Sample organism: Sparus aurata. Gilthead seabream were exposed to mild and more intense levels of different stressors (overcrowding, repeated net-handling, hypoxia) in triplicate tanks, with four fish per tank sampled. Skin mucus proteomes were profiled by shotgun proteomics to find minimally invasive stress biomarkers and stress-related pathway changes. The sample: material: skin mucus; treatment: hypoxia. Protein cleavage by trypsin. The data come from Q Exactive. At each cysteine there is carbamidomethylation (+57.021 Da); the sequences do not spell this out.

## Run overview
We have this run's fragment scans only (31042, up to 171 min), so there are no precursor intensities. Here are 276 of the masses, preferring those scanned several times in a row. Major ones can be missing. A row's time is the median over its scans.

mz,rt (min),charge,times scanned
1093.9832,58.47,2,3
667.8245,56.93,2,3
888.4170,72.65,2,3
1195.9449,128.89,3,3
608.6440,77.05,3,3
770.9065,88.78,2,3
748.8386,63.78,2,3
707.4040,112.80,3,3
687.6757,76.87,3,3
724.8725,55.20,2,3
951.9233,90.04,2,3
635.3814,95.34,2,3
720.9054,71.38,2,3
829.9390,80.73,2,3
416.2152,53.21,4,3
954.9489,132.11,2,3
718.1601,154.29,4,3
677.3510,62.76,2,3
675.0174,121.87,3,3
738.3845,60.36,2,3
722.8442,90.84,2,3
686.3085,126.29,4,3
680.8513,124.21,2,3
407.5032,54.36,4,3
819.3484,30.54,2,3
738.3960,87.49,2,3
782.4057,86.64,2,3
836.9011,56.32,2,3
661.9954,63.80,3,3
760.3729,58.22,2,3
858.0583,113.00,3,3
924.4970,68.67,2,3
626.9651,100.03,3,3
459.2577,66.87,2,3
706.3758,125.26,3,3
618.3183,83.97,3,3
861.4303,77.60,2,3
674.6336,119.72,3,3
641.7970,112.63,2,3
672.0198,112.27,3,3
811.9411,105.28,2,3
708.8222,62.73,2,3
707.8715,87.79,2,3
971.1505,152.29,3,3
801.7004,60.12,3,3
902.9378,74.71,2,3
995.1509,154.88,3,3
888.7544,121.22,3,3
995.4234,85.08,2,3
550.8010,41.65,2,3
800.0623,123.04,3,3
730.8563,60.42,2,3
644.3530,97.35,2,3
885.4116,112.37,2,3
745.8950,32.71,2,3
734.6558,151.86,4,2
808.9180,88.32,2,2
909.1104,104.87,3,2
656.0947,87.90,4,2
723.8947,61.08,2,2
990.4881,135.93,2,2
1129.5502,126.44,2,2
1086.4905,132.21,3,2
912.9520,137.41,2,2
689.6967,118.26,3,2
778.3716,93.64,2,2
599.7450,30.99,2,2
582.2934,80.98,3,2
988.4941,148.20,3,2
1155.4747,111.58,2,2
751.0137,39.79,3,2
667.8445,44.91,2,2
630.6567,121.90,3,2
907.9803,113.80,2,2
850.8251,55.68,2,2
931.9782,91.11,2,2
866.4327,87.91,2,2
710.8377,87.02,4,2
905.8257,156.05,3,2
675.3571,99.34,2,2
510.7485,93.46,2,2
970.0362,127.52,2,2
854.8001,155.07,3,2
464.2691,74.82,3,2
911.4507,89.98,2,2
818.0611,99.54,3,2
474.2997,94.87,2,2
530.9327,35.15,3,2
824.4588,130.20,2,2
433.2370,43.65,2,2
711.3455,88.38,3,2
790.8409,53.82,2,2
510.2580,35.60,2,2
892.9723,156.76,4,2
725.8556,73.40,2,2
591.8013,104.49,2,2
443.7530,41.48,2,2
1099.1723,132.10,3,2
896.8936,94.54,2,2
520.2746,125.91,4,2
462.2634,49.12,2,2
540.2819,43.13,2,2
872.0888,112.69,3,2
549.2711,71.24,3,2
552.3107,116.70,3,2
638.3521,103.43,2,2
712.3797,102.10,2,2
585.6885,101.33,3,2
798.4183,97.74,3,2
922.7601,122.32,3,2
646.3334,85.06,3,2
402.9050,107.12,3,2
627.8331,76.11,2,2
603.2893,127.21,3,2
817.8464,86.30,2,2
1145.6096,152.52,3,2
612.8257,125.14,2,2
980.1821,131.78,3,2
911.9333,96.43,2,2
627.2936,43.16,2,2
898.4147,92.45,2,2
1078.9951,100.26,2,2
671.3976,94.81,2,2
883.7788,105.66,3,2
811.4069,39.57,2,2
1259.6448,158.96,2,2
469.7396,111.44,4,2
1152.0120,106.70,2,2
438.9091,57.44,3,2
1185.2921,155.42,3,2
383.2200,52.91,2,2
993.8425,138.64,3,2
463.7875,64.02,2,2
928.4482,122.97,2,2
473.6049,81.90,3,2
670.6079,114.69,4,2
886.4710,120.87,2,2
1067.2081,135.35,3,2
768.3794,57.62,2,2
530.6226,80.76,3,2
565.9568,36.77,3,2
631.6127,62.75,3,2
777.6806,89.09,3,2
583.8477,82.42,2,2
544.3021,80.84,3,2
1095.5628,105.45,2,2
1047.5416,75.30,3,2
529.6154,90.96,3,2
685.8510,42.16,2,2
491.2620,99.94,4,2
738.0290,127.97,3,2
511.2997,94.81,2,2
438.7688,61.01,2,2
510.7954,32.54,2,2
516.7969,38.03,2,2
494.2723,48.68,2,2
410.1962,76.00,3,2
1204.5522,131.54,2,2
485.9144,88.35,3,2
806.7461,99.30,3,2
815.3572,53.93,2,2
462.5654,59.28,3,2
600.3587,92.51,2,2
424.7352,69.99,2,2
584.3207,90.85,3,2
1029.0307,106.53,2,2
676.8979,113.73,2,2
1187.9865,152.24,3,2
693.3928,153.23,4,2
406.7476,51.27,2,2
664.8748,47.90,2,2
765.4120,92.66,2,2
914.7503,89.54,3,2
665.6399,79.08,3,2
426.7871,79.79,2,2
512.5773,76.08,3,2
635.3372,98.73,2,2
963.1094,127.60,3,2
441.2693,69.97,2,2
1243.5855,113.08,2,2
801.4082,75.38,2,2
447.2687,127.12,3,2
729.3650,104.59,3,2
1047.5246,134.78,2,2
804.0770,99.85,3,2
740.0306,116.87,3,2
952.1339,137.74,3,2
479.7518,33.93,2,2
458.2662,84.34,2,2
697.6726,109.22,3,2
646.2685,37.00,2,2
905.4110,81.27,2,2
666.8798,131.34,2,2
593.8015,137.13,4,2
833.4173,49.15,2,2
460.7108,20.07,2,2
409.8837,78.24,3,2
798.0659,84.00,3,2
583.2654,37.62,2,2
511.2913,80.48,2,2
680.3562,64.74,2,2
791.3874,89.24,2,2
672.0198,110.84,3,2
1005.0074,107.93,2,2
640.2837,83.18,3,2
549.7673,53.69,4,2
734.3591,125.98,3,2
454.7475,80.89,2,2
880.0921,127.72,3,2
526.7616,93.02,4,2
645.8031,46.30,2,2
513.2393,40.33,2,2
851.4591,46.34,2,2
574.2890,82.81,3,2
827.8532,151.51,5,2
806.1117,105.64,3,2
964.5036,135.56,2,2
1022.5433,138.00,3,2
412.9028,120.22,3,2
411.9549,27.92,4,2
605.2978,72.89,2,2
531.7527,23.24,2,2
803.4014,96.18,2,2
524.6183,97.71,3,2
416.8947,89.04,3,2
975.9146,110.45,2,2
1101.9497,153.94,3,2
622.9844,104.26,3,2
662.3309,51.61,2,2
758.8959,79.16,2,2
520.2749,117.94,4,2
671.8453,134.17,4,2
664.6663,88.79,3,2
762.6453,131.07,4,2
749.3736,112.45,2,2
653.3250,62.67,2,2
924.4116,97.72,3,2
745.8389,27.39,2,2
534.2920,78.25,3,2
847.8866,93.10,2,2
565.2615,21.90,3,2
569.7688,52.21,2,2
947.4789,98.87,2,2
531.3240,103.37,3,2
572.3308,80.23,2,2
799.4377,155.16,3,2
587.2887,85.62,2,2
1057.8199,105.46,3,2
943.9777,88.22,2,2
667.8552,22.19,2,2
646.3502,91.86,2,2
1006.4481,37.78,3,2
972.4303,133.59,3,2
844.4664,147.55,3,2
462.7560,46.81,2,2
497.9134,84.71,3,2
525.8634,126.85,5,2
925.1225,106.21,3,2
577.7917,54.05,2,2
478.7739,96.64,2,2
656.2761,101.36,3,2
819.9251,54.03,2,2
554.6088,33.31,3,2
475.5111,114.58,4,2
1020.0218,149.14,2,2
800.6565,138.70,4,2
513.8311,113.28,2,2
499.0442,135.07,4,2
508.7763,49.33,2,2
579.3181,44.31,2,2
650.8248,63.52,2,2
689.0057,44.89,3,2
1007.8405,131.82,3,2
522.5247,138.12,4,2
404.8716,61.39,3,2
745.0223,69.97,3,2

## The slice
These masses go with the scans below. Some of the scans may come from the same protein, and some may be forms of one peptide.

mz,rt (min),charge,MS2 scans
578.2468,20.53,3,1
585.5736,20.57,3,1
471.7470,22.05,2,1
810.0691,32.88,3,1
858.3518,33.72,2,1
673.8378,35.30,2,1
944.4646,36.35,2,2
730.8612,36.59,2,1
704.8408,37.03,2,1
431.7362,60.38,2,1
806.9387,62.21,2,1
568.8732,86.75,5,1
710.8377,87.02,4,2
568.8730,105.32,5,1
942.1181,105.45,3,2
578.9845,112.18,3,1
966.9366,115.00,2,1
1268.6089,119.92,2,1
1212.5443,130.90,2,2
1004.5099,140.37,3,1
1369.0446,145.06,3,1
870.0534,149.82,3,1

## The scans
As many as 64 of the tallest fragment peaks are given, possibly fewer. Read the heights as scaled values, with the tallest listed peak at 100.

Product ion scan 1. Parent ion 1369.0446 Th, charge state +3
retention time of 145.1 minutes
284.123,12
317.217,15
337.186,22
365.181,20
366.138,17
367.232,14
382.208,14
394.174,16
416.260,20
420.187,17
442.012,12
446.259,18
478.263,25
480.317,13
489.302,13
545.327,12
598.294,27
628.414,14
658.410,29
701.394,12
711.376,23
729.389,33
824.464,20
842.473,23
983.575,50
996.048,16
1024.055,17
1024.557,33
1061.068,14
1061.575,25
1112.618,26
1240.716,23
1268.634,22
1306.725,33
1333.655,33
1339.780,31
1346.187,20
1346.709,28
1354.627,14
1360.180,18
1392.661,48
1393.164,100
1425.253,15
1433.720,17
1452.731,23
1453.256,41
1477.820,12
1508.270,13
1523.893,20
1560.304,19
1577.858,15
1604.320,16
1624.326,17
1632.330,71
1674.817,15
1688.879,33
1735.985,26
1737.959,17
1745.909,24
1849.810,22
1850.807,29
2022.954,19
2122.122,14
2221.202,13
Matched peaks: y3 (317.217), y4 (446.259), y5 (545.327), y6 (658.410), y9 (983.575), y10 (1112.618), y11 (1240.716), y12 (1339.780), y14 (1523.893), y16 (1735.985), y20^2 (1061.068), y30^2 (1560.304), y32^2 (1632.330), y33^2 (1688.879), b4 (420.187), b7 (729.389), b8 (842.473), y29-NH3^2 (1508.270), b6-H2O (598.294), b7-H2O (711.376), b8-H2O (824.464), a7 (701.394), int(PDA) (284.123), int(GPVL) (367.232), int(QGPV) (382.208), int(PVLIG) (480.317), y20^2 iso1 (1061.575)
Candidate: SFQGPVLIGSSQGGVNIEDVAAENPDAIVKEPIDIVEGIK - 0.90
From: Succinate--CoA ligase [ADP-forming] subunit beta, mitochondrial (SUCLA2, A0A671TS27)

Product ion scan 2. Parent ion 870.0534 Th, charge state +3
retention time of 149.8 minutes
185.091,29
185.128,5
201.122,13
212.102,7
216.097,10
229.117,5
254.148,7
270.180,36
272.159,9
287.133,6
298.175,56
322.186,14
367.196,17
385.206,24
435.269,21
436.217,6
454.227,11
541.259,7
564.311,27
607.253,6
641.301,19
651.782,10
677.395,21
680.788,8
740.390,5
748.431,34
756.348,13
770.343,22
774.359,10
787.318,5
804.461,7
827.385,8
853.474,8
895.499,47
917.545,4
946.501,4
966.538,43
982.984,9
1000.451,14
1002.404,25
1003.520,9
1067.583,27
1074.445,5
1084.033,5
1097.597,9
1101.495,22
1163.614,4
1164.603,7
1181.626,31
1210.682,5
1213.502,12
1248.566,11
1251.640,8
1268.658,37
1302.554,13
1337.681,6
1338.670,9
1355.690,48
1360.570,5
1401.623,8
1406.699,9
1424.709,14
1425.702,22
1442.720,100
Matched peaks: nothing assigned
Candidate: unidentified

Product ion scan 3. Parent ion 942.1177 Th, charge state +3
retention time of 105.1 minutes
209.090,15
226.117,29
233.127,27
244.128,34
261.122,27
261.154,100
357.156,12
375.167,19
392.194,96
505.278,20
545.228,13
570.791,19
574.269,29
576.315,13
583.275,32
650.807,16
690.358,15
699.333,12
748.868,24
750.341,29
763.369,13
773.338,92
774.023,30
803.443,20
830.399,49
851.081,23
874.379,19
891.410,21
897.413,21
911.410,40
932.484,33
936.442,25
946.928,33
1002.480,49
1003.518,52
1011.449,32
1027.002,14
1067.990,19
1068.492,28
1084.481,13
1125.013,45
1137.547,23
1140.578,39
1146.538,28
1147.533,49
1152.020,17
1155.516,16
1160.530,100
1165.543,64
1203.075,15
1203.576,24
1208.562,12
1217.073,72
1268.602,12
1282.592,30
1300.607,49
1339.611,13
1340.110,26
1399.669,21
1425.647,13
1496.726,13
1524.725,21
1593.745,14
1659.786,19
Matched peaks: y2 (261.154), y3 (392.194), y4 (505.278), y5 (576.315), y6 (690.358), y7 (803.443), y8 (932.484), y9 (1003.518), y10 (1140.578), y10^2 (570.791), y11 (1300.607), y11^2 (650.807), y12 (1399.669), y14 (1659.786), y14^2 (830.399), y21^3 (851.081), b5 (545.228), b7 (773.338), b8 (874.379), b9 (1002.480), b10 (1165.543), b10^2 (583.275), b12 (1425.647), b13 (1524.725), b15^2 (911.410), b16^2 (946.928), b17^2 (1011.449), b18^2 (1067.990), b19^2 (1125.013), b20^2 (1160.530), b21^2 (1217.073), b22^2 (1282.592), b23^2 (1339.611), y2-NH3 (244.128), y3-NH3 (375.167), b10-H2O (1147.533), b10-H2O^2 (574.269), b20-NH3^2 (1152.020), b21-NH3^2 (1208.562), a10 (1137.547), a13 (1496.726), p-NH3^3 (936.442), int(YP-CO) (233.127), int(YP) (261.122), b18^2 iso1 (1068.492), b23^2 iso1 (1340.110)
Candidate: SADDRLDTKYPYVCHAELNAIMNK - 0.99
From: Deoxycytidylate deaminase (LOC115581070, A0A671W2G8)

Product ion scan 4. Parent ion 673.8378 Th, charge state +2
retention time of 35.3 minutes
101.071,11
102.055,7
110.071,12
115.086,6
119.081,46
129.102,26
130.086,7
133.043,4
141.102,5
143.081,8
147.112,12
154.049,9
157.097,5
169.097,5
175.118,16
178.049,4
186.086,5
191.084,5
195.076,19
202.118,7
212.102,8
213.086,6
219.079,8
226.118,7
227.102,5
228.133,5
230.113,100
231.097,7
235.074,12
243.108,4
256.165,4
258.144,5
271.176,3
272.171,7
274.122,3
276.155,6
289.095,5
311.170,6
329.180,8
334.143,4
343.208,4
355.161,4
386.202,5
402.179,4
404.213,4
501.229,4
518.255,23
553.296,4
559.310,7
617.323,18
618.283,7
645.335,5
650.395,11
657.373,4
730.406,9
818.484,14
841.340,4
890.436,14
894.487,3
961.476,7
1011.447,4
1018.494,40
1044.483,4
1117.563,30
Matched peaks: y1 (147.112), y2 (276.155), y3 (404.213), y4 (518.255), y5 (617.323), y6 (730.406), y7 (890.436), y8 (961.476), y9 (1018.494), y10 (1117.563), b2 (230.113), b3 (329.180), b4 (386.202), y1-H2O (129.102), y1-NH3 (130.086), y2-H2O (258.144), y4-NH3 (501.229), b2-H2O (212.102), b2-NH3 (213.086), b3-H2O (311.170), a2 (202.118), int(VG) (157.097), int(QV) (228.133), int(NQ) (243.108), int(CI) (274.122), int(GAC) (289.095), int(GACI) (402.179), imm Q (101.071), imm E (102.055), imm C(cam) (133.043)
Candidate: TQVGACIVNQEK - 0.99
From: Deoxycytidylate deaminase (LOC115581070, A0A671W2G8)

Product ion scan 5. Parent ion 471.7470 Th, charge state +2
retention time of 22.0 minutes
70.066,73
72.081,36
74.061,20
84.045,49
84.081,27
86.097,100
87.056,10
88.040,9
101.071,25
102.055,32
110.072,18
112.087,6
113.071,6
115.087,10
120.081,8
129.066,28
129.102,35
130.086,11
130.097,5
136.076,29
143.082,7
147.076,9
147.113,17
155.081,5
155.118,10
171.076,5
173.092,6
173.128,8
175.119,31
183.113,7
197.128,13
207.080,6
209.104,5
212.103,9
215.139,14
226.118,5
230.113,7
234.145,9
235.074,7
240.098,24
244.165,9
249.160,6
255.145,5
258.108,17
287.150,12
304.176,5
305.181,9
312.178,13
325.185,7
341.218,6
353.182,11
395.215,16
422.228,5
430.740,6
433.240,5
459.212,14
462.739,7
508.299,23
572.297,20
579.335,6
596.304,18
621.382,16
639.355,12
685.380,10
Matched peaks: y1 (175.119), y2 (312.178), y3 (459.212), y4 (572.297), y5 (685.380), b2 (258.108), y3-CH4SO (395.215), y4-CH4SO (508.299), y5-CH4SO (621.382), b2-H2O (240.098), b3-H2O (353.182), a1 (102.055), a2 (230.113), p-H2O^2 (462.739), imm E-H2O (84.045), imm L/I (86.097), imm Q (101.071), imm H (110.072), imm R-NH3 (112.087)
Candidate: EQILM[Oxidation]HR - 0.99
From: Cytosolic non-specific dipeptidase (CNDP2, A0A671W6L7)

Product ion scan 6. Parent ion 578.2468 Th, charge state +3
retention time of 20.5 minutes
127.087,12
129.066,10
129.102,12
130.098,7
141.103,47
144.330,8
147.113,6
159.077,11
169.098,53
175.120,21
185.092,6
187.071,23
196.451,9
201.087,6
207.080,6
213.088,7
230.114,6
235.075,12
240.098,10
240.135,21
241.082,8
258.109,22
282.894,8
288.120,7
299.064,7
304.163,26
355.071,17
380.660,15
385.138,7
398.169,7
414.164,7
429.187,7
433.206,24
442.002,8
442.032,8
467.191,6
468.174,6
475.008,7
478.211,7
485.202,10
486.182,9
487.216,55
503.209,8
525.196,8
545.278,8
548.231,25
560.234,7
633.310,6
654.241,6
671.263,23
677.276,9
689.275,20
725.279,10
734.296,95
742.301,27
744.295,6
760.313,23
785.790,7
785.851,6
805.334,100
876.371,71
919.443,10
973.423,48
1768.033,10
Matched peaks: y1 (175.120), y2 (304.163), y3 (433.206), y4 (548.231), y5 (677.276), y6 (734.296), y7 (805.334), y8 (876.371), y9 (973.423), y9^2 (487.216), b2 (258.109), b5 (503.209), b6 (560.234), b7 (689.275), b8 (760.313), y9-H2O^2 (478.211), b2-H2O (240.098), b2-NH3 (241.082), b4-NH3 (385.138), b5-H2O (485.202), b5-NH3 (486.182), b7-H2O (671.263), b8-H2O (742.301), a2 (230.114), int(AG) (129.066), int(AP-CO) (141.103), int(GT) (159.077), int(AP) (169.098), int(GE) (187.071), int(EA) (201.087), int(APA) (240.135), int(TGE) (288.120)
Candidate: QESGTGEAPAAGEDEER - 0.99
From: Density-regulated protein (DENR, A0A671UNI0)

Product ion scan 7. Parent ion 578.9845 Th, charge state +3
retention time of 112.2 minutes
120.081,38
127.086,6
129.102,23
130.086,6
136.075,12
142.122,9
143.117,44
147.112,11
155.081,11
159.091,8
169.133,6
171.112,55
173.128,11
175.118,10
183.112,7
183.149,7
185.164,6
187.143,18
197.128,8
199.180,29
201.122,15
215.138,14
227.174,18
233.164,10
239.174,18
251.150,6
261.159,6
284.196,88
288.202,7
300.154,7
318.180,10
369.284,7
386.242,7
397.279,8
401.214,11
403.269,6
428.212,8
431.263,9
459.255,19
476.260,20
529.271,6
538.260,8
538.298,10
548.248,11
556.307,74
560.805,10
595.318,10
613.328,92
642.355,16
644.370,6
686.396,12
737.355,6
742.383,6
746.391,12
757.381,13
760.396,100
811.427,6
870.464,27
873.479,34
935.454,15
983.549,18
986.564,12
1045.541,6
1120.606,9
Matched peaks: y3 (401.214), y4 (529.271), y5 (642.355), y6 (757.381), y7 (870.464), y8 (983.549), y9 (1120.606), y9^2 (560.805), y14^2 (811.427), b2 (215.138), b2-H2O (197.128), a2 (187.143)
Candidate: LTSLAEHILDIQPRE - 0.90
From: Tumor necrosis factor receptor type 1-associated DEATH domain protein (TRADD, A0A2R2YUP0)
Probably co-isolated: GILLFGPPGTGK [z=2] - y1 (147.112), b2 (171.112), b3 (284.196), b4 (397.279), y5 (459.255), y6 (556.307), y7 (613.328), y8 (760.396), y9 (873.479), y10 (986.564)

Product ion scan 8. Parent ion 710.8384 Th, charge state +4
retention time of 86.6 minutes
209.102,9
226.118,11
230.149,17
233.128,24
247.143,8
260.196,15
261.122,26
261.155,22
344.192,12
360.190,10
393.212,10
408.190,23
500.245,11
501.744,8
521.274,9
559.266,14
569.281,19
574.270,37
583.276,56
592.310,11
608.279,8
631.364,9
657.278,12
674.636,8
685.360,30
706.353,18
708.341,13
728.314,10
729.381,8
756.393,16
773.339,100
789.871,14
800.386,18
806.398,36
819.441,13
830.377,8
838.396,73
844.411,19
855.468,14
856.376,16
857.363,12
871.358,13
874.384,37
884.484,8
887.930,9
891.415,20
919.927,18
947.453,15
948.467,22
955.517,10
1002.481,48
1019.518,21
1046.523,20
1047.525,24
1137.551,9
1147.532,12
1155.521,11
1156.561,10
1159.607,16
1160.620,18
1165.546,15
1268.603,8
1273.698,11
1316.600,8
Compared with scan 3, the neutral mass is about 15.99 Da heavier. The peaks in common include scan 3's b7, b8, b9, b10, b10^2 and y2. Moved by the same mass: scan 3's y3 to 408.190, y4 to 521.274, y5 to 592.310, y6 to 706.353, y7 to 819.441.
Matched peaks: y2 (261.155), y3 (408.190), y4 (521.274), y5 (592.310), y6 (706.353), y7 (819.441), y9 (1019.518), y11 (1316.600), y12^2 (708.341), y13^2 (789.871), y14^2 (838.396), y14^3 (559.266), y15^2 (919.927), b7 (773.339), b8 (874.384), b9 (1002.481), b9^2 (501.744), b10 (1165.546), b10^2 (583.276), b17^3 (674.636), y3-CH4SO (344.192), y8-CH4SO (884.484), y9-CH4SO (955.517), y14-CH4SO^2 (806.398), y15-CH4SO^2 (887.930), b8-H2O (856.376), b8-NH3 (857.363), b10-H2O (1147.532), b10-H2O^2 (574.270), a10 (1137.551), int(HA) (209.102), int(TK) (230.149), int(YP-CO) (233.128), int(YP) (261.122), int(PYV) (360.190), int(TKY) (393.212), int(DDRL) (500.245), int(PYVCH) (657.278), int(PYVCHA) (728.314)
Candidate: SADDRLDTKYPYVCHAELNAIM[Oxidation]NK - 0.99
From: Deoxycytidylate deaminase (LOC115581070, A0A671W2G8)
Probably co-isolated: RATVENEFVLLK [z=2] - y2 (260.196), b7 (800.386), b8 (947.453), b9 (1046.523), b10 (1159.607)

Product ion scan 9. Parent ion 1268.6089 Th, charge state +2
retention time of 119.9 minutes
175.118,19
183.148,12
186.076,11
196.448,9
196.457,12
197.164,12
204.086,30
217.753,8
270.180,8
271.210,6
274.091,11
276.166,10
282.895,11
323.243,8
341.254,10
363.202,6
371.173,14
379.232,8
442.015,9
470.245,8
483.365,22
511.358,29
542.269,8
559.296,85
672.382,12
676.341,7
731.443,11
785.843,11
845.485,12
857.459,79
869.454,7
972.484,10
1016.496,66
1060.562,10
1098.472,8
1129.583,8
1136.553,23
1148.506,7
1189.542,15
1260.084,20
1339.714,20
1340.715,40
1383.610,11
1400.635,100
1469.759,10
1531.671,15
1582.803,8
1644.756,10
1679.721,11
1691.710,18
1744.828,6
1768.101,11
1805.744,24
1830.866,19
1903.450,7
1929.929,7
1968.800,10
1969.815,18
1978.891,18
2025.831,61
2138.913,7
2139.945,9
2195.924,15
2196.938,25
Matched peaks: y1 (175.118), y2 (276.166), y4 (559.296), y5 (672.382), y7 (857.459), y8 (972.484), y10 (1189.542), y12 (1400.635), y13 (1531.671), y14 (1691.710), y15 (1805.744), y16 (1968.800), y17 (2025.831), y18 (2138.913), y19 (2195.924), y19^2 (1098.472), b3 (341.254), b5 (511.358), b7 (731.443), b8 (845.485), b10 (1136.553), b15 (1679.721), y4-NH3 (542.269), y12-NH3 (1383.610), b3-H2O (323.243), a5 (483.365), p-NH3^2 (1260.084), int(IVG) (270.180), y16 iso1 (1969.815), y19 iso1 (2196.938)
Candidate: KIVGIGYNCMPNGCDGQLPWTR - 0.90
From: Deoxycytidylate deaminase (LOC115581070, A0A671W2G8)

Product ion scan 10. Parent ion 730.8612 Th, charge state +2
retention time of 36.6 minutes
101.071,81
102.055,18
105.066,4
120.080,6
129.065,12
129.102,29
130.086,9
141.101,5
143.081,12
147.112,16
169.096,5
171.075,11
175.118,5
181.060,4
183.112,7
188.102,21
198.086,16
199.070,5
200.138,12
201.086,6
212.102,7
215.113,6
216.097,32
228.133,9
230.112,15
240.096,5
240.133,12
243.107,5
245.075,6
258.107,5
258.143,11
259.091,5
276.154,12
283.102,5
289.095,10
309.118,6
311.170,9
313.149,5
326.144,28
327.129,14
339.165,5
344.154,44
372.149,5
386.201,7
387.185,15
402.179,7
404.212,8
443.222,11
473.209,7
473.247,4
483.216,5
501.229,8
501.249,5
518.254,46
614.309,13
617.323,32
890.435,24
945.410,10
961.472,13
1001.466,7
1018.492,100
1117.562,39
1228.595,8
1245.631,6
Against scan 4, this peptide measures about 114.05 Da heavier. Shared peaks include scan 4's y2, y3, y4, y5, y7, y8, y9 and y10. Moved by the same mass: that scan's b2 to 344.154 (b3 here), b3 to 443.222 (b4 here).
Matched peaks: y1 (147.112), y2 (276.154), y3 (404.212), y4 (518.254), y5 (617.323), y7 (890.435), y8 (961.472), y9 (1018.492), y10 (1117.562), b2 (216.097), b3 (344.154), b4 (443.222), y1-H2O (129.102), y1-NH3 (130.086), y2-H2O (258.143), y3-H2O (386.201), y3-NH3 (387.185), y4-NH3 (501.229), y9-NH3 (1001.466), y11-NH3 (1228.595), y11-H2O^2 (614.309), b2-H2O (198.086), b2-NH3 (199.070), b3-H2O (326.144), b3-NH3 (327.129), b5-NH3 (483.216), a2 (188.102), int(GA) (129.065), int(QV-CO) (200.138), int(TQ-H2O) (212.102), int(NQ-CO) (215.113), int(QV) (228.133), int(TQ) (230.112), int(QE-H2O) (240.096), int(NQ) (243.107), int(QE) (258.107), int(GAC) (289.095), int(NQE) (372.149), int(GACI) (402.179), imm Q (101.071), imm E (102.055)
Candidate: NTQVGACIVNQEK - 0.99
From: Deoxycytidylate deaminase (LOC115581070, A0A671W2G8)

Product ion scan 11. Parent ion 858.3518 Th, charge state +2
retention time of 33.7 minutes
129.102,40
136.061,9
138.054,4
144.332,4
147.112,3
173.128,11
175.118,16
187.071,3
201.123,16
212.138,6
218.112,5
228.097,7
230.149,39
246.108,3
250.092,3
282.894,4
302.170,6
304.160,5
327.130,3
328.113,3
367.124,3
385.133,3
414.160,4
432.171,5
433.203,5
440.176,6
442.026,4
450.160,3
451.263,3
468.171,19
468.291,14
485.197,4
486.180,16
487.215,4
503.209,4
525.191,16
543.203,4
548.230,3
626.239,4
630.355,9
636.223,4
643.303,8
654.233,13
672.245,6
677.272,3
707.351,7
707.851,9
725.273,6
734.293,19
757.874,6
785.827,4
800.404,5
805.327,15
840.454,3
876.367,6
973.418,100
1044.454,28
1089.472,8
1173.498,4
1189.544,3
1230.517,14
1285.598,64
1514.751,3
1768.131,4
Relative to scan 6, the neutral mass is about 17.03 Da lighter. Shared peaks include that scan's y3, y4, y5, y6, y7, y8, y9 and y9^2. Shifted by that mass: that scan's b5 to 486.180, b6 to 543.203, b7 to 672.245.
Matched peaks: y1 (175.118), y2 (304.160), y3 (433.203), y4 (548.230), y5 (677.272), y6 (734.293), y7 (805.327), y8 (876.367), y9 (973.418), y9^2 (487.215), y10 (1044.454), y11 (1173.498), y12 (1230.517), b3 (328.113), b4 (385.133), b5 (486.180), b6 (543.203), b7 (672.245), b4-H2O (367.124), b5-H2O (468.171), b6-H2O (525.191), b7-H2O (654.233), b8-H2O (725.273), int(GE) (187.071), int(SGT-H2O) (228.097), int(SGT) (246.108)
Candidate: [Gln->pyro-Glu]-QESGTGEAPAAGEDEER - 0.99
From: Density-regulated protein (DENR, A0A671UNI0)
Probably co-isolated: TVTKPVCENSMPPVR [z=2] - b2 (201.123), b3 (302.170), y4 (468.291), y7 (800.404), y9 (1089.472), y11 (1285.598)

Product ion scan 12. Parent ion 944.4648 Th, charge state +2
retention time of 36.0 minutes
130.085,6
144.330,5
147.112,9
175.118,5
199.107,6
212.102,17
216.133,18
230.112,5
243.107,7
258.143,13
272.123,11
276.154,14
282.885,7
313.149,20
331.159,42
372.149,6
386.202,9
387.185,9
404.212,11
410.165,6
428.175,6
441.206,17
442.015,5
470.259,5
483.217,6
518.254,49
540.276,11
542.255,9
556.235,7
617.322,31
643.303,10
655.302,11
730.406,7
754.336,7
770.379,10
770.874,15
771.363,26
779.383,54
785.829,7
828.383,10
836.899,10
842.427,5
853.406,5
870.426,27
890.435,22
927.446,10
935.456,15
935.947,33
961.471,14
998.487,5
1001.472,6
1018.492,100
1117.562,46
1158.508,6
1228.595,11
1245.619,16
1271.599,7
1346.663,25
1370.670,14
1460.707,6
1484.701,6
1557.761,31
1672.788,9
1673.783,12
Against scan 10, the neutral mass is about 427.21 Da heavier. Recurring here: scan 10's y2, y3, y4, y5, y7, y8, y9 and y10. Moved by the same mass: scan 10's b2 to 643.303 (b6 here), b3 to 771.363 (b7 here), b4 to 870.426 (b8 here).
Matched peaks: y1 (147.112), y2 (276.154), y3 (404.212), y4 (518.254), y5 (617.322), y6 (730.406), y7 (890.435), y8 (961.471), y9 (1018.492), y10 (1117.562), y11 (1245.619), y12 (1346.663), y13 (1460.707), y14 (1557.761), y14^2 (779.383), y15 (1672.788), y15^2 (836.899), b2 (216.133), b3 (331.159), b5 (542.255), b6 (643.303), b7 (771.363), b8 (870.426), b9 (927.446), b10 (998.487), b11 (1158.508), b12 (1271.599), b13 (1370.670), b14 (1484.701), y1-NH3 (130.085), y2-H2O (258.143), y3-H2O (386.202), y3-NH3 (387.185), y9-NH3 (1001.472), y11-NH3 (1228.595), y14-H2O^2 (770.379), y14-NH3^2 (770.874), y15-NH3^2 (828.383), b2-NH3 (199.107), b3-H2O (313.149), b7-NH3 (754.336), b8-NH3 (853.406), a8 (842.427), p-H2O^2 (935.456), p-NH3^2 (935.947), int(PN) (212.102), int(TQ) (230.112), int(NQ) (243.107), int(NQE) (372.149), int(DPNT) (428.175), int(PNTQ) (441.206), int(PNTQV) (540.276), y15 iso1 (1673.783)
Candidate: SKDPNTQVGACIVNQEK - 0.99
From: Deoxycytidylate deaminase (LOC115581070, A0A671W2G8)

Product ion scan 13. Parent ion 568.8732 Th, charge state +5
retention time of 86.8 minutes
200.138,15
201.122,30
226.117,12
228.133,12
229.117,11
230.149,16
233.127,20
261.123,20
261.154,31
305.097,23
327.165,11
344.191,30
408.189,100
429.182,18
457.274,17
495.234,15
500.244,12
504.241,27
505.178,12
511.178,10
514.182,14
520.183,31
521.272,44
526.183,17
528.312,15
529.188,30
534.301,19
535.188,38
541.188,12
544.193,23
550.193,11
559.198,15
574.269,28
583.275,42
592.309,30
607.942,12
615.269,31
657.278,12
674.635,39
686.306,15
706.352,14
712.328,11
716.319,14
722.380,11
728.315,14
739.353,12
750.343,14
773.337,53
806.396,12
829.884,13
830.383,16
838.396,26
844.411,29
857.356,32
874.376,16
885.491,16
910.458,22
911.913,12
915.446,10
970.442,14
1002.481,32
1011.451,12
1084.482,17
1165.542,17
Same neutral mass as scan 8, at another charge and at about the same time. Shared peaks include scan 8's b10^2, b17^3, y2, y3, y4, y5, y6 and y14^2.
Matched peaks: y2 (261.154), y3 (408.189), y4 (521.272), y5 (592.309), y6 (706.352), y14^2 (838.396), b7 (773.337), b9 (1002.481), b10 (1165.542), b10^2 (583.275), b15^3 (607.942), b17^2 (1011.451), b17^3 (674.635), b18^3 (712.328), b19^3 (750.343), y3-CH4SO (344.191), y4-CH4SO (457.274), y4-NH3 (504.241), y5-CH4SO (528.312), y14-CH4SO^2 (806.396), y14-NH3^2 (829.884), b8-NH3 (857.356), b8-NH3^2 (429.182), b10-H2O^2 (574.269), int(LN-CO) (200.138), int(LD-CO) (201.122), int(LN) (228.133), int(LD) (229.117), int(TK) (230.149), int(YP-CO) (233.127), int(YP) (261.123), int(DDRL) (500.244), int(PYVCH) (657.278), int(PYVCHA) (728.315), y14-NH3^2 iso1 (830.383)
Candidate: SADDRLDTKYPYVCHAELNAIM[Oxidation]NK - 0.90
From: Deoxycytidylate deaminase (LOC115581070, A0A671W2G8)

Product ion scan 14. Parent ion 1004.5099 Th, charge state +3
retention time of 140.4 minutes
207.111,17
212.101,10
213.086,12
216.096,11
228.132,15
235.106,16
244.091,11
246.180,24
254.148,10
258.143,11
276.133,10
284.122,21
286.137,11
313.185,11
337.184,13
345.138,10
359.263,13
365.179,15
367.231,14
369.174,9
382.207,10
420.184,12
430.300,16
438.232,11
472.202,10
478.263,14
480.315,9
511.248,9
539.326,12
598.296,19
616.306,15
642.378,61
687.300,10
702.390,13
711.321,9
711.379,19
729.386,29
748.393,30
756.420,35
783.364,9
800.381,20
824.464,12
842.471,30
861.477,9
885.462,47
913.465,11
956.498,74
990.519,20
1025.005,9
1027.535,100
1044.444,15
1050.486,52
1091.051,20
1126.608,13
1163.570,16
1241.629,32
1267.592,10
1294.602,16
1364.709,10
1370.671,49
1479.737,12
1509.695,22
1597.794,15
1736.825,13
Relative to scan 1, this peptide measures about 1093.60 Da lighter. Recurring here: scan 1's b4, b7 and b8. Moved by the same mass: scan 1's y12 to 246.180 (y2 here), y14 to 430.300 (y4 here), y16 to 642.378 (y6 here).
Matched peaks: y2 (246.180), y3 (359.263), y4 (430.300), y6 (642.378), y7 (756.420), y8 (885.462), y9 (956.498), y10 (1027.535), y11 (1126.608), y12 (1241.629), y13 (1370.671), y15 (1597.794), b2 (235.106), b4 (420.184), b6 (616.306), b7 (729.386), b8 (842.471), b6-H2O (598.296), b7-H2O (711.379), b8-H2O (824.464), a2 (207.111), int(NP) (212.101), int(PD) (213.086), int(SQ) (216.096), int(NI) (228.132), int(EN) (244.091), int(GPV) (254.148), int(IGS) (258.143), int(FQ) (276.133), int(PDA) (284.122), int(DVA) (286.137), int(GPVL) (367.231), int(QGPV) (382.207), int(NIED) (472.202), int(PVLIG) (480.315)
Candidate: SFQGPVLIGSSQGGVNIEDVAAENPDAIVK - 0.90
From: Succinate--CoA ligase [ADP-forming] subunit beta, mitochondrial (SUCLA2, A0A671TS27)

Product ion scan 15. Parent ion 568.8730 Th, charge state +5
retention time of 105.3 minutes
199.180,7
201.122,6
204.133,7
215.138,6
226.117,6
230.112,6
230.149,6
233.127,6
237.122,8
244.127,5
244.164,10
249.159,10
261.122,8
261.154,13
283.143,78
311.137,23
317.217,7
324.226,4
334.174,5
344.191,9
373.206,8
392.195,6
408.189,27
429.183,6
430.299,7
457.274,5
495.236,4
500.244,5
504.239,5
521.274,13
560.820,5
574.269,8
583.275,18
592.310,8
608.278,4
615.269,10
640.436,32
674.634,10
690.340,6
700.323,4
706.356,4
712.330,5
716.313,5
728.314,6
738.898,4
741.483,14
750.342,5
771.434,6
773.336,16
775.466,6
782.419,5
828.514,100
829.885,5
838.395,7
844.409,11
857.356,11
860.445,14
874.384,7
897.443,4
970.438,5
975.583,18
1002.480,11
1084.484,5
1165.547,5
Same precursor as scan 13, but 19 min later. Shared peaks include that scan's b18^3, b19^3, y2, y3, y4, y5, y6 and y14^2.
Matched peaks: y2 (261.154), y3 (408.189), y4 (521.274), y5 (592.310), y6 (706.356), y14^2 (838.395), b7 (773.336), b8 (874.384), b9 (1002.480), b10 (1165.547), b10^2 (583.275), b17^3 (674.634), b18^3 (712.330), b19^3 (750.342), y2-NH3 (244.127), y3-CH4SO (344.191), y4-CH4SO (457.274), y14-NH3^2 (829.885), b8-NH3 (857.356), b8-NH3^2 (429.183), b10-H2O^2 (574.269), int(DDRL) (500.244), int(PYVCHA) (728.314)
Candidate: SADDRLDTKYPYVCHAELNAIM[Oxidation]NK - 0.90
From: Deoxycytidylate deaminase (LOC115581070, A0A671W2G8)

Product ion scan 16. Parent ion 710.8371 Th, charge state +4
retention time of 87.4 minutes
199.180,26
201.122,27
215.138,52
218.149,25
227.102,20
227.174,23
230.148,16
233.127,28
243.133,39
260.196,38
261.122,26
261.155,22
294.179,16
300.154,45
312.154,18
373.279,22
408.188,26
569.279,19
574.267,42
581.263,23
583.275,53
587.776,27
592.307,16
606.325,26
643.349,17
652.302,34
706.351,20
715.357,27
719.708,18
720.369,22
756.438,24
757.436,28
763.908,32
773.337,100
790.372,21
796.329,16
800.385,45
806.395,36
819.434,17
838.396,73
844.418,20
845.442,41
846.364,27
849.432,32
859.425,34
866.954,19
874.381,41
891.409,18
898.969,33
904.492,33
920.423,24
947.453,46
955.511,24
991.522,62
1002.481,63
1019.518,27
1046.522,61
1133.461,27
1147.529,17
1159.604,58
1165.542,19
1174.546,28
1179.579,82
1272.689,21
Same precursor as scan 8. Shared peaks include that scan's b10^2, y2, y3, y5, y6, y7, y9 and y14^2.
Matched peaks: y2 (261.155), y3 (408.188), y5 (592.307), y6 (706.351), y7 (819.434), y9 (1019.518), y14^2 (838.396), b7 (773.337), b8 (874.381), b9 (1002.481), b10 (1165.542), b10^2 (583.275), y9-CH4SO (955.511), y14-CH4SO^2 (806.395), b10-H2O (1147.529), b10-H2O^2 (574.267)
Candidate: SADDRLDTKYPYVCHAELNAIM[Oxidation]NK - 0.90
From: Deoxycytidylate deaminase (LOC115581070, A0A671W2G8)

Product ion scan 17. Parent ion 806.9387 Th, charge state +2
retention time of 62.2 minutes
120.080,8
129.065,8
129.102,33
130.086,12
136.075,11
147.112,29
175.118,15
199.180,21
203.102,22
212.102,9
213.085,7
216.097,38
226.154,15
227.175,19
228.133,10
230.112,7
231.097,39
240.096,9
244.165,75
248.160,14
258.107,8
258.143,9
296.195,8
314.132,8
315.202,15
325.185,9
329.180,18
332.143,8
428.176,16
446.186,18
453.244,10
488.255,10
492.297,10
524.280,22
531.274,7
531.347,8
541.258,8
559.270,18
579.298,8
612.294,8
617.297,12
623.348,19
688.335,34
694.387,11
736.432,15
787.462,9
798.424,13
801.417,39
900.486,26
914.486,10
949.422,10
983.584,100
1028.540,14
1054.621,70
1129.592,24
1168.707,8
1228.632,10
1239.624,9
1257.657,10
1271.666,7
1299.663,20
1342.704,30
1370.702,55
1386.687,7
Matched peaks: y1 (175.118), y4 (488.255), y5 (617.297), y6 (688.335), y7 (801.417), y8 (900.486), y9 (1028.540), y10 (1129.592), y11 (1257.657), y12 (1386.687), b2 (227.175), a2 (199.180), p-NH3^2 (798.424), int(TQV) (329.180)
Candidate: LLEQTQVIAEQNAR - 0.99
From: F-box protein 28 (FBXO28, A0A671VIN2)

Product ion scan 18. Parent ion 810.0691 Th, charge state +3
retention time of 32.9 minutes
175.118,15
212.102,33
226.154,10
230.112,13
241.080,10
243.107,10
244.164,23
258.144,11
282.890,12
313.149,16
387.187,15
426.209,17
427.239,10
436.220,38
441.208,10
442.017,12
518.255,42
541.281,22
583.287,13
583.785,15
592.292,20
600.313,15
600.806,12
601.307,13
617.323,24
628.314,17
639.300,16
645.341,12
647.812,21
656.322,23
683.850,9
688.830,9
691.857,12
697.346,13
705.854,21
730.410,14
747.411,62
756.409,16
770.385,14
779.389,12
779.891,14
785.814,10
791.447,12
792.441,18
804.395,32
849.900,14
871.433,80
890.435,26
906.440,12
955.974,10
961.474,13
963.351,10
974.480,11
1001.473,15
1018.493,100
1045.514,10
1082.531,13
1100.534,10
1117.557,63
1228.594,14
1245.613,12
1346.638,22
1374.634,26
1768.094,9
Relative to scan 12, the neutral mass is about 540.27 Da heavier. Shared peaks include scan 12's y5, y6, y7, y8, y9, y10, y11 and y14^2. Shifted by that mass: that scan's b2 to 756.409 (b7 here), b3 to 871.433 (b8 here), b5 to 1082.531 (b10 here).
Matched peaks: y4 (518.255), y5 (617.323), y6 (730.410), y7 (890.435), y8 (961.474), y9 (1018.493), y10 (1117.557), y11 (1245.613), y14^2 (779.389), y18^2 (1001.473), b4 (427.239), b5 (541.281), b6 (628.314), b7 (756.409), b8 (871.433), b8^2 (436.220), b10 (1082.531), b11^2 (592.292), b12^2 (656.322), b13^2 (705.854), b16^2 (849.900), b17^2 (906.440), b18^2 (955.974), y2-H2O (258.144), y3-NH3 (387.187), y10-NH3 (1100.534), y11-NH3 (1228.594), y14-H2O^2 (770.385), b11-H2O^2 (583.287), b12-NH3^2 (647.812), b13-NH3^2 (697.346), p-NH3^3 (804.395), int(PN) (212.102), int(TQ) (230.112), int(QN) (243.107), int(PNT) (313.149), int(PNTQ) (441.208), b11-H2O^2 iso1 (583.785), y14^2 iso1 (779.891)
Candidate: RAAQNSKDPNTQVGACIVNQEK - 0.99
From: Deoxycytidylate deaminase (LOC115581070, A0A671W2G8)

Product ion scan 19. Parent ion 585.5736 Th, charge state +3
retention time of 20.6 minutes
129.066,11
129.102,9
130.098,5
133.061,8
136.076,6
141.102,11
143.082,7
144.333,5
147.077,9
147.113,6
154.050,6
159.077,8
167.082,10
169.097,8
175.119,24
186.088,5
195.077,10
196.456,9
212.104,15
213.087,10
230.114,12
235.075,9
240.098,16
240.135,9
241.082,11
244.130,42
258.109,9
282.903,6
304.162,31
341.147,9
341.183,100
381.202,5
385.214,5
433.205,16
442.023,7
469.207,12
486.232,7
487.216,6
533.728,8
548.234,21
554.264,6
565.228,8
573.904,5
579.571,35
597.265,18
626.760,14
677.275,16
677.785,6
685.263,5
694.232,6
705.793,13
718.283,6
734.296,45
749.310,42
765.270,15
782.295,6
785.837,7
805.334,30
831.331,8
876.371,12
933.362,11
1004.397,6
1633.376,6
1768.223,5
Compared with scan 6, the neutral mass is about 21.98 Da heavier. The peaks in common include scan 6's y2, y3, y4, y5, y6, y7, y8 and y9^2. Shifted by that mass: that scan's b8 to 782.295.
Matched peaks: y1 (175.119), y2 (304.162), y3 (433.205), y4 (548.234), y5 (677.275), y6 (734.296), y7 (805.334), y8 (876.371), y9^2 (487.216), y12^2 (626.760), y14^2 (705.793), y15^2 (749.310), b2 (258.109), b8 (782.295), b2-H2O (240.098), b2-NH3 (241.082), b7-NH3 (694.232), b8-NH3 (765.270), b10-NH3 (933.362), b11-NH3 (1004.397), a2 (230.114), p-H2O^3 (579.571), int(AG) (129.066), int(AP-CO) (141.102), int(AA) (143.082), int(GT) (159.077), int(AP) (169.097), int(APA) (240.135)
Candidate: QESGTGEAPAAGEDEER + a sodium ion in place of a proton (+21.982 Da) (site open) - 0.90
From: Density-regulated protein (DENR, A0A671UNI0)

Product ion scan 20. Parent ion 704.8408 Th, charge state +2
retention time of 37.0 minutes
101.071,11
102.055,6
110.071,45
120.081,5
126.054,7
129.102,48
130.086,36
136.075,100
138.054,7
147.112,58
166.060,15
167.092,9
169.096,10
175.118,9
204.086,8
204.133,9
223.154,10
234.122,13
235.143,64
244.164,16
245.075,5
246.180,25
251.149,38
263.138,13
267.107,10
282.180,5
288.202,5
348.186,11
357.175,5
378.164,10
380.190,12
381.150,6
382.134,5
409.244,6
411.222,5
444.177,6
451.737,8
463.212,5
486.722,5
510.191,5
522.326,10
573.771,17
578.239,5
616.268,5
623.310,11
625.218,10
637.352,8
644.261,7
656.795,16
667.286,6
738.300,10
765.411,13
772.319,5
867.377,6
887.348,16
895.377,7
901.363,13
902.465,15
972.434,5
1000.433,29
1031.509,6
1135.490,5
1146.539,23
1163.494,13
Matched peaks: y1 (147.112), y2 (246.180), y3 (409.244), y4 (522.326), y5 (637.352), y6 (765.411), y7 (902.465), y7^2 (451.737), y8 (1031.509), y9 (1146.539), y9^2 (573.771), y10^2 (623.310), b2 (263.138), b3 (378.164), b5 (644.261), b6 (772.319), b7 (887.348), b7^2 (444.177), b8 (1000.433), b9 (1163.494), y1-H2O (129.102), y1-NH3 (130.086), a2 (235.143), a5 (616.268), a8 (972.434), int(DE) (245.075), int(EH) (267.107), int(QDL) (357.175), int(HQD) (381.150), int(DEH) (382.134), int(DEHQ) (510.191), imm Q (101.071), imm E (102.055), imm H (110.071), imm Y (136.075)
Candidate: YVDEHQDLYVK - 0.99
From: Cytosolic non-specific dipeptidase (CNDP2, A0A671W6L7)

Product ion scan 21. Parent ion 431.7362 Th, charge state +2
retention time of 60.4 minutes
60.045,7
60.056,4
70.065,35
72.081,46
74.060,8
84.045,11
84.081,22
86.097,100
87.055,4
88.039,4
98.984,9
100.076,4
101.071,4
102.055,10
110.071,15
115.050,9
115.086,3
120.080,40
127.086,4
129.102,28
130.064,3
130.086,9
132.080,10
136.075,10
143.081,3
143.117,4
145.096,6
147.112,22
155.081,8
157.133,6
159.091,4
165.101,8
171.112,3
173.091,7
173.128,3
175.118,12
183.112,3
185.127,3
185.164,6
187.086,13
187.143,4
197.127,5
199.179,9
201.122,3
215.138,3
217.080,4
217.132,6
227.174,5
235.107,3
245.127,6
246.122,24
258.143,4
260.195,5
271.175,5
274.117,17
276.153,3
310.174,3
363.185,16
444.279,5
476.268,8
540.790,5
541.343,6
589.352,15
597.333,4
Matched peaks: y1 (147.112), y2 (276.153), y3 (363.185), y4 (476.268), y5 (589.352), b2 (274.117), y1-H2O (129.102), y1-NH3 (130.086), y2-H2O (258.143), a1 (60.045), a2 (246.122), imm E-H2O (84.045), imm K-NH3 (84.081), imm L/I (86.097), imm E (102.055), imm W (159.091)
Candidate: SWIISEK - 0.90 or SWLLSEK - 0.10
From: Acid ceramidase (ASAH1, A0A671Y9I3)

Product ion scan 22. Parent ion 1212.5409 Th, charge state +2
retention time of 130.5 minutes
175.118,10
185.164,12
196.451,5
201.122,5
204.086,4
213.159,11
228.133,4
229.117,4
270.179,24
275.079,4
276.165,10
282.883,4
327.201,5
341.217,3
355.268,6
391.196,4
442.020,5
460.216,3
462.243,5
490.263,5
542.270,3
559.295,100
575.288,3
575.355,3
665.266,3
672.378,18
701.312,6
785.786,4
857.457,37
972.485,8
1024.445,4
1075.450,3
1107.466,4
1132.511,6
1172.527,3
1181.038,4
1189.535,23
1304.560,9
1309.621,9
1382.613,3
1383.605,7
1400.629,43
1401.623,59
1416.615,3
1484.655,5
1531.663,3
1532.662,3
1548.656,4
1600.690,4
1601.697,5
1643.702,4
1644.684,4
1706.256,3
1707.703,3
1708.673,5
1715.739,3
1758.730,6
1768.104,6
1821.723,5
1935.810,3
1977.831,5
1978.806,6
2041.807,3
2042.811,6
Relative to scan 9, the neutral mass is about 112.14 Da lighter. Recurring here: that scan's y1, y2, y4, y5, y7, y8, y10 and y12.
Matched peaks: y1 (175.118), y2 (276.165), y3 (462.243), y4 (559.295), y5 (672.378), y7 (857.457), y8 (972.485), y9 (1132.511), y10 (1189.535), y12 (1400.629), y14 (1707.703), y15 (1821.723), y17 (2041.807), b2 (213.159), b3 (270.179), b9 (1024.445), y4-NH3 (542.270), y12-H2O (1382.613), y12-NH3 (1383.605), y14-CH4SO (1643.702), y17-CH4SO (1977.831), a2 (185.164), int(GIG) (228.133), int(NC) (275.079), int(VGIG) (327.201), int(GIGY) (391.196), y12 iso1 (1401.623), y17 iso1 (2042.811)
Candidate: IVGIGYNCM[Oxidation]PNGCDGQLPWTR - 0.90
From: Deoxycytidylate deaminase (LOC115581070, A0A671W2G8)

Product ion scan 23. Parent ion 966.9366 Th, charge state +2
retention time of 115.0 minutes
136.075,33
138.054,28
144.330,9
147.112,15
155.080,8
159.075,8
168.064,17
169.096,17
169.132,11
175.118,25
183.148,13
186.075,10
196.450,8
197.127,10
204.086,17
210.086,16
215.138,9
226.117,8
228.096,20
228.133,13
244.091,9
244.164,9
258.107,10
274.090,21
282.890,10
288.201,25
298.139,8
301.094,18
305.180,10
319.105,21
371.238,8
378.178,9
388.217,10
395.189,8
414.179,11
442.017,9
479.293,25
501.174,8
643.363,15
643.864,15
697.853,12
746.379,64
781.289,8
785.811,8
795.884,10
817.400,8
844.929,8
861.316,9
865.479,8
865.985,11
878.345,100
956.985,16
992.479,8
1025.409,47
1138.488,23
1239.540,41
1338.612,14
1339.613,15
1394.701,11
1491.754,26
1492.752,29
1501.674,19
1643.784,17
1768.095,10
Matched peaks: y1 (147.112), y3 (378.178), y6 (781.289), y7 (878.345), y8 (1025.409), y9 (1138.488), y10 (1239.540), y11 (1338.612), y12 (1501.674), b3 (319.105), y7-NH3 (861.316), b3-H2O (301.094), b4-H2O (414.179), int(PCNE) (501.174), imm Y (136.075), y11 iso1 (1339.613)
Candidate: GCTIYVTLFPCNECAK - 0.99
From: a variant or close relative of Deoxycytidylate deaminase (LOC115581070, A0A671W2G8)

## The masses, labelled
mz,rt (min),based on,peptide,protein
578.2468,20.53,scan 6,QESGTGEAPAAGEDEER,DENR
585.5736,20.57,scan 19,"QESGTGEAPAAGEDEER and a sodium ion in place of a proton (+21.982 Da), position not fixed by the fragments",DENR
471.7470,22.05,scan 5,EQILM[Oxidation]HR,CNDP2
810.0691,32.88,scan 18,RAAQNSKDPNTQVGACIVNQEK,Deoxycytidylate deaminase (A0A671W2G8)
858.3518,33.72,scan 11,[Gln->pyro-Glu]-QESGTGEAPAAGEDEER,DENR
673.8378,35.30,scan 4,TQVGACIVNQEK,Deoxycytidylate deaminase (A0A671W2G8)
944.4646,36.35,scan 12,SKDPNTQVGACIVNQEK,Deoxycytidylate deaminase (A0A671W2G8)
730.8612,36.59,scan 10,NTQVGACIVNQEK,Deoxycytidylate deaminase (A0A671W2G8)
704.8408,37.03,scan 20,YVDEHQDLYVK,CNDP2
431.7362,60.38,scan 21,SWIISEK,ASAH1
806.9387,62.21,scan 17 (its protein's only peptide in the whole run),LLEQTQVIAEQNAR,FBXO28 (rests on one peptide)
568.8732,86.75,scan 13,SADDRLDTKYPYVCHAELNAIM[Oxidation]NK,Deoxycytidylate deaminase (A0A671W2G8)
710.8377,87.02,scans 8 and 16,SADDRLDTKYPYVCHAELNAIM[Oxidation]NK,Deoxycytidylate deaminase (A0A671W2G8)
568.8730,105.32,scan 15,SADDRLDTKYPYVCHAELNAIM[Oxidation]NK,Deoxycytidylate deaminase (A0A671W2G8)
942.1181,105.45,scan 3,SADDRLDTKYPYVCHAELNAIMNK,Deoxycytidylate deaminase (A0A671W2G8)
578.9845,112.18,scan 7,LTSLAEHILDIQPRE,TRADD
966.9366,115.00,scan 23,GCTIYVTLFPCNECAK,a variant or close relative of Deoxycytidylate deaminase (A0A671W2G8)
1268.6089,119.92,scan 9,KIVGIGYNCMPNGCDGQLPWTR,Deoxycytidylate deaminase (A0A671W2G8)
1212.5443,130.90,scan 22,IVGIGYNCM[Oxidation]PNGCDGQLPWTR,Deoxycytidylate deaminase (A0A671W2G8)
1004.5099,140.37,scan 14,SFQGPVLIGSSQGGVNIEDVAAENPDAIVK,SUCLA2
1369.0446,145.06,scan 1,SFQGPVLIGSSQGGVNIEDVAAENPDAIVKEPIDIVEGIK,SUCLA2
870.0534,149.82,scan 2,unassigned,-

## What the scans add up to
- Scans 1 and 14: 2 peptides of Succinate--CoA ligase [ADP-forming] subunit beta, mitochondrial (SUCLA2, A0A671TS27). These scans cover residues 180-219 of its 467 residues.
- Scans 3, 4, 8, 9, 10, 12, 13, 15, 16, 18, 22 and 23: 8 peptides of Deoxycytidylate deaminase (LOC115581070, A0A671W2G8) or of its close relatives.
- Scans 5 and 20: 2 peptides of Cytosolic non-specific dipeptidase (CNDP2, A0A671W6L7). These scans cover residues 10-20 and 302-308 of its 474 residues.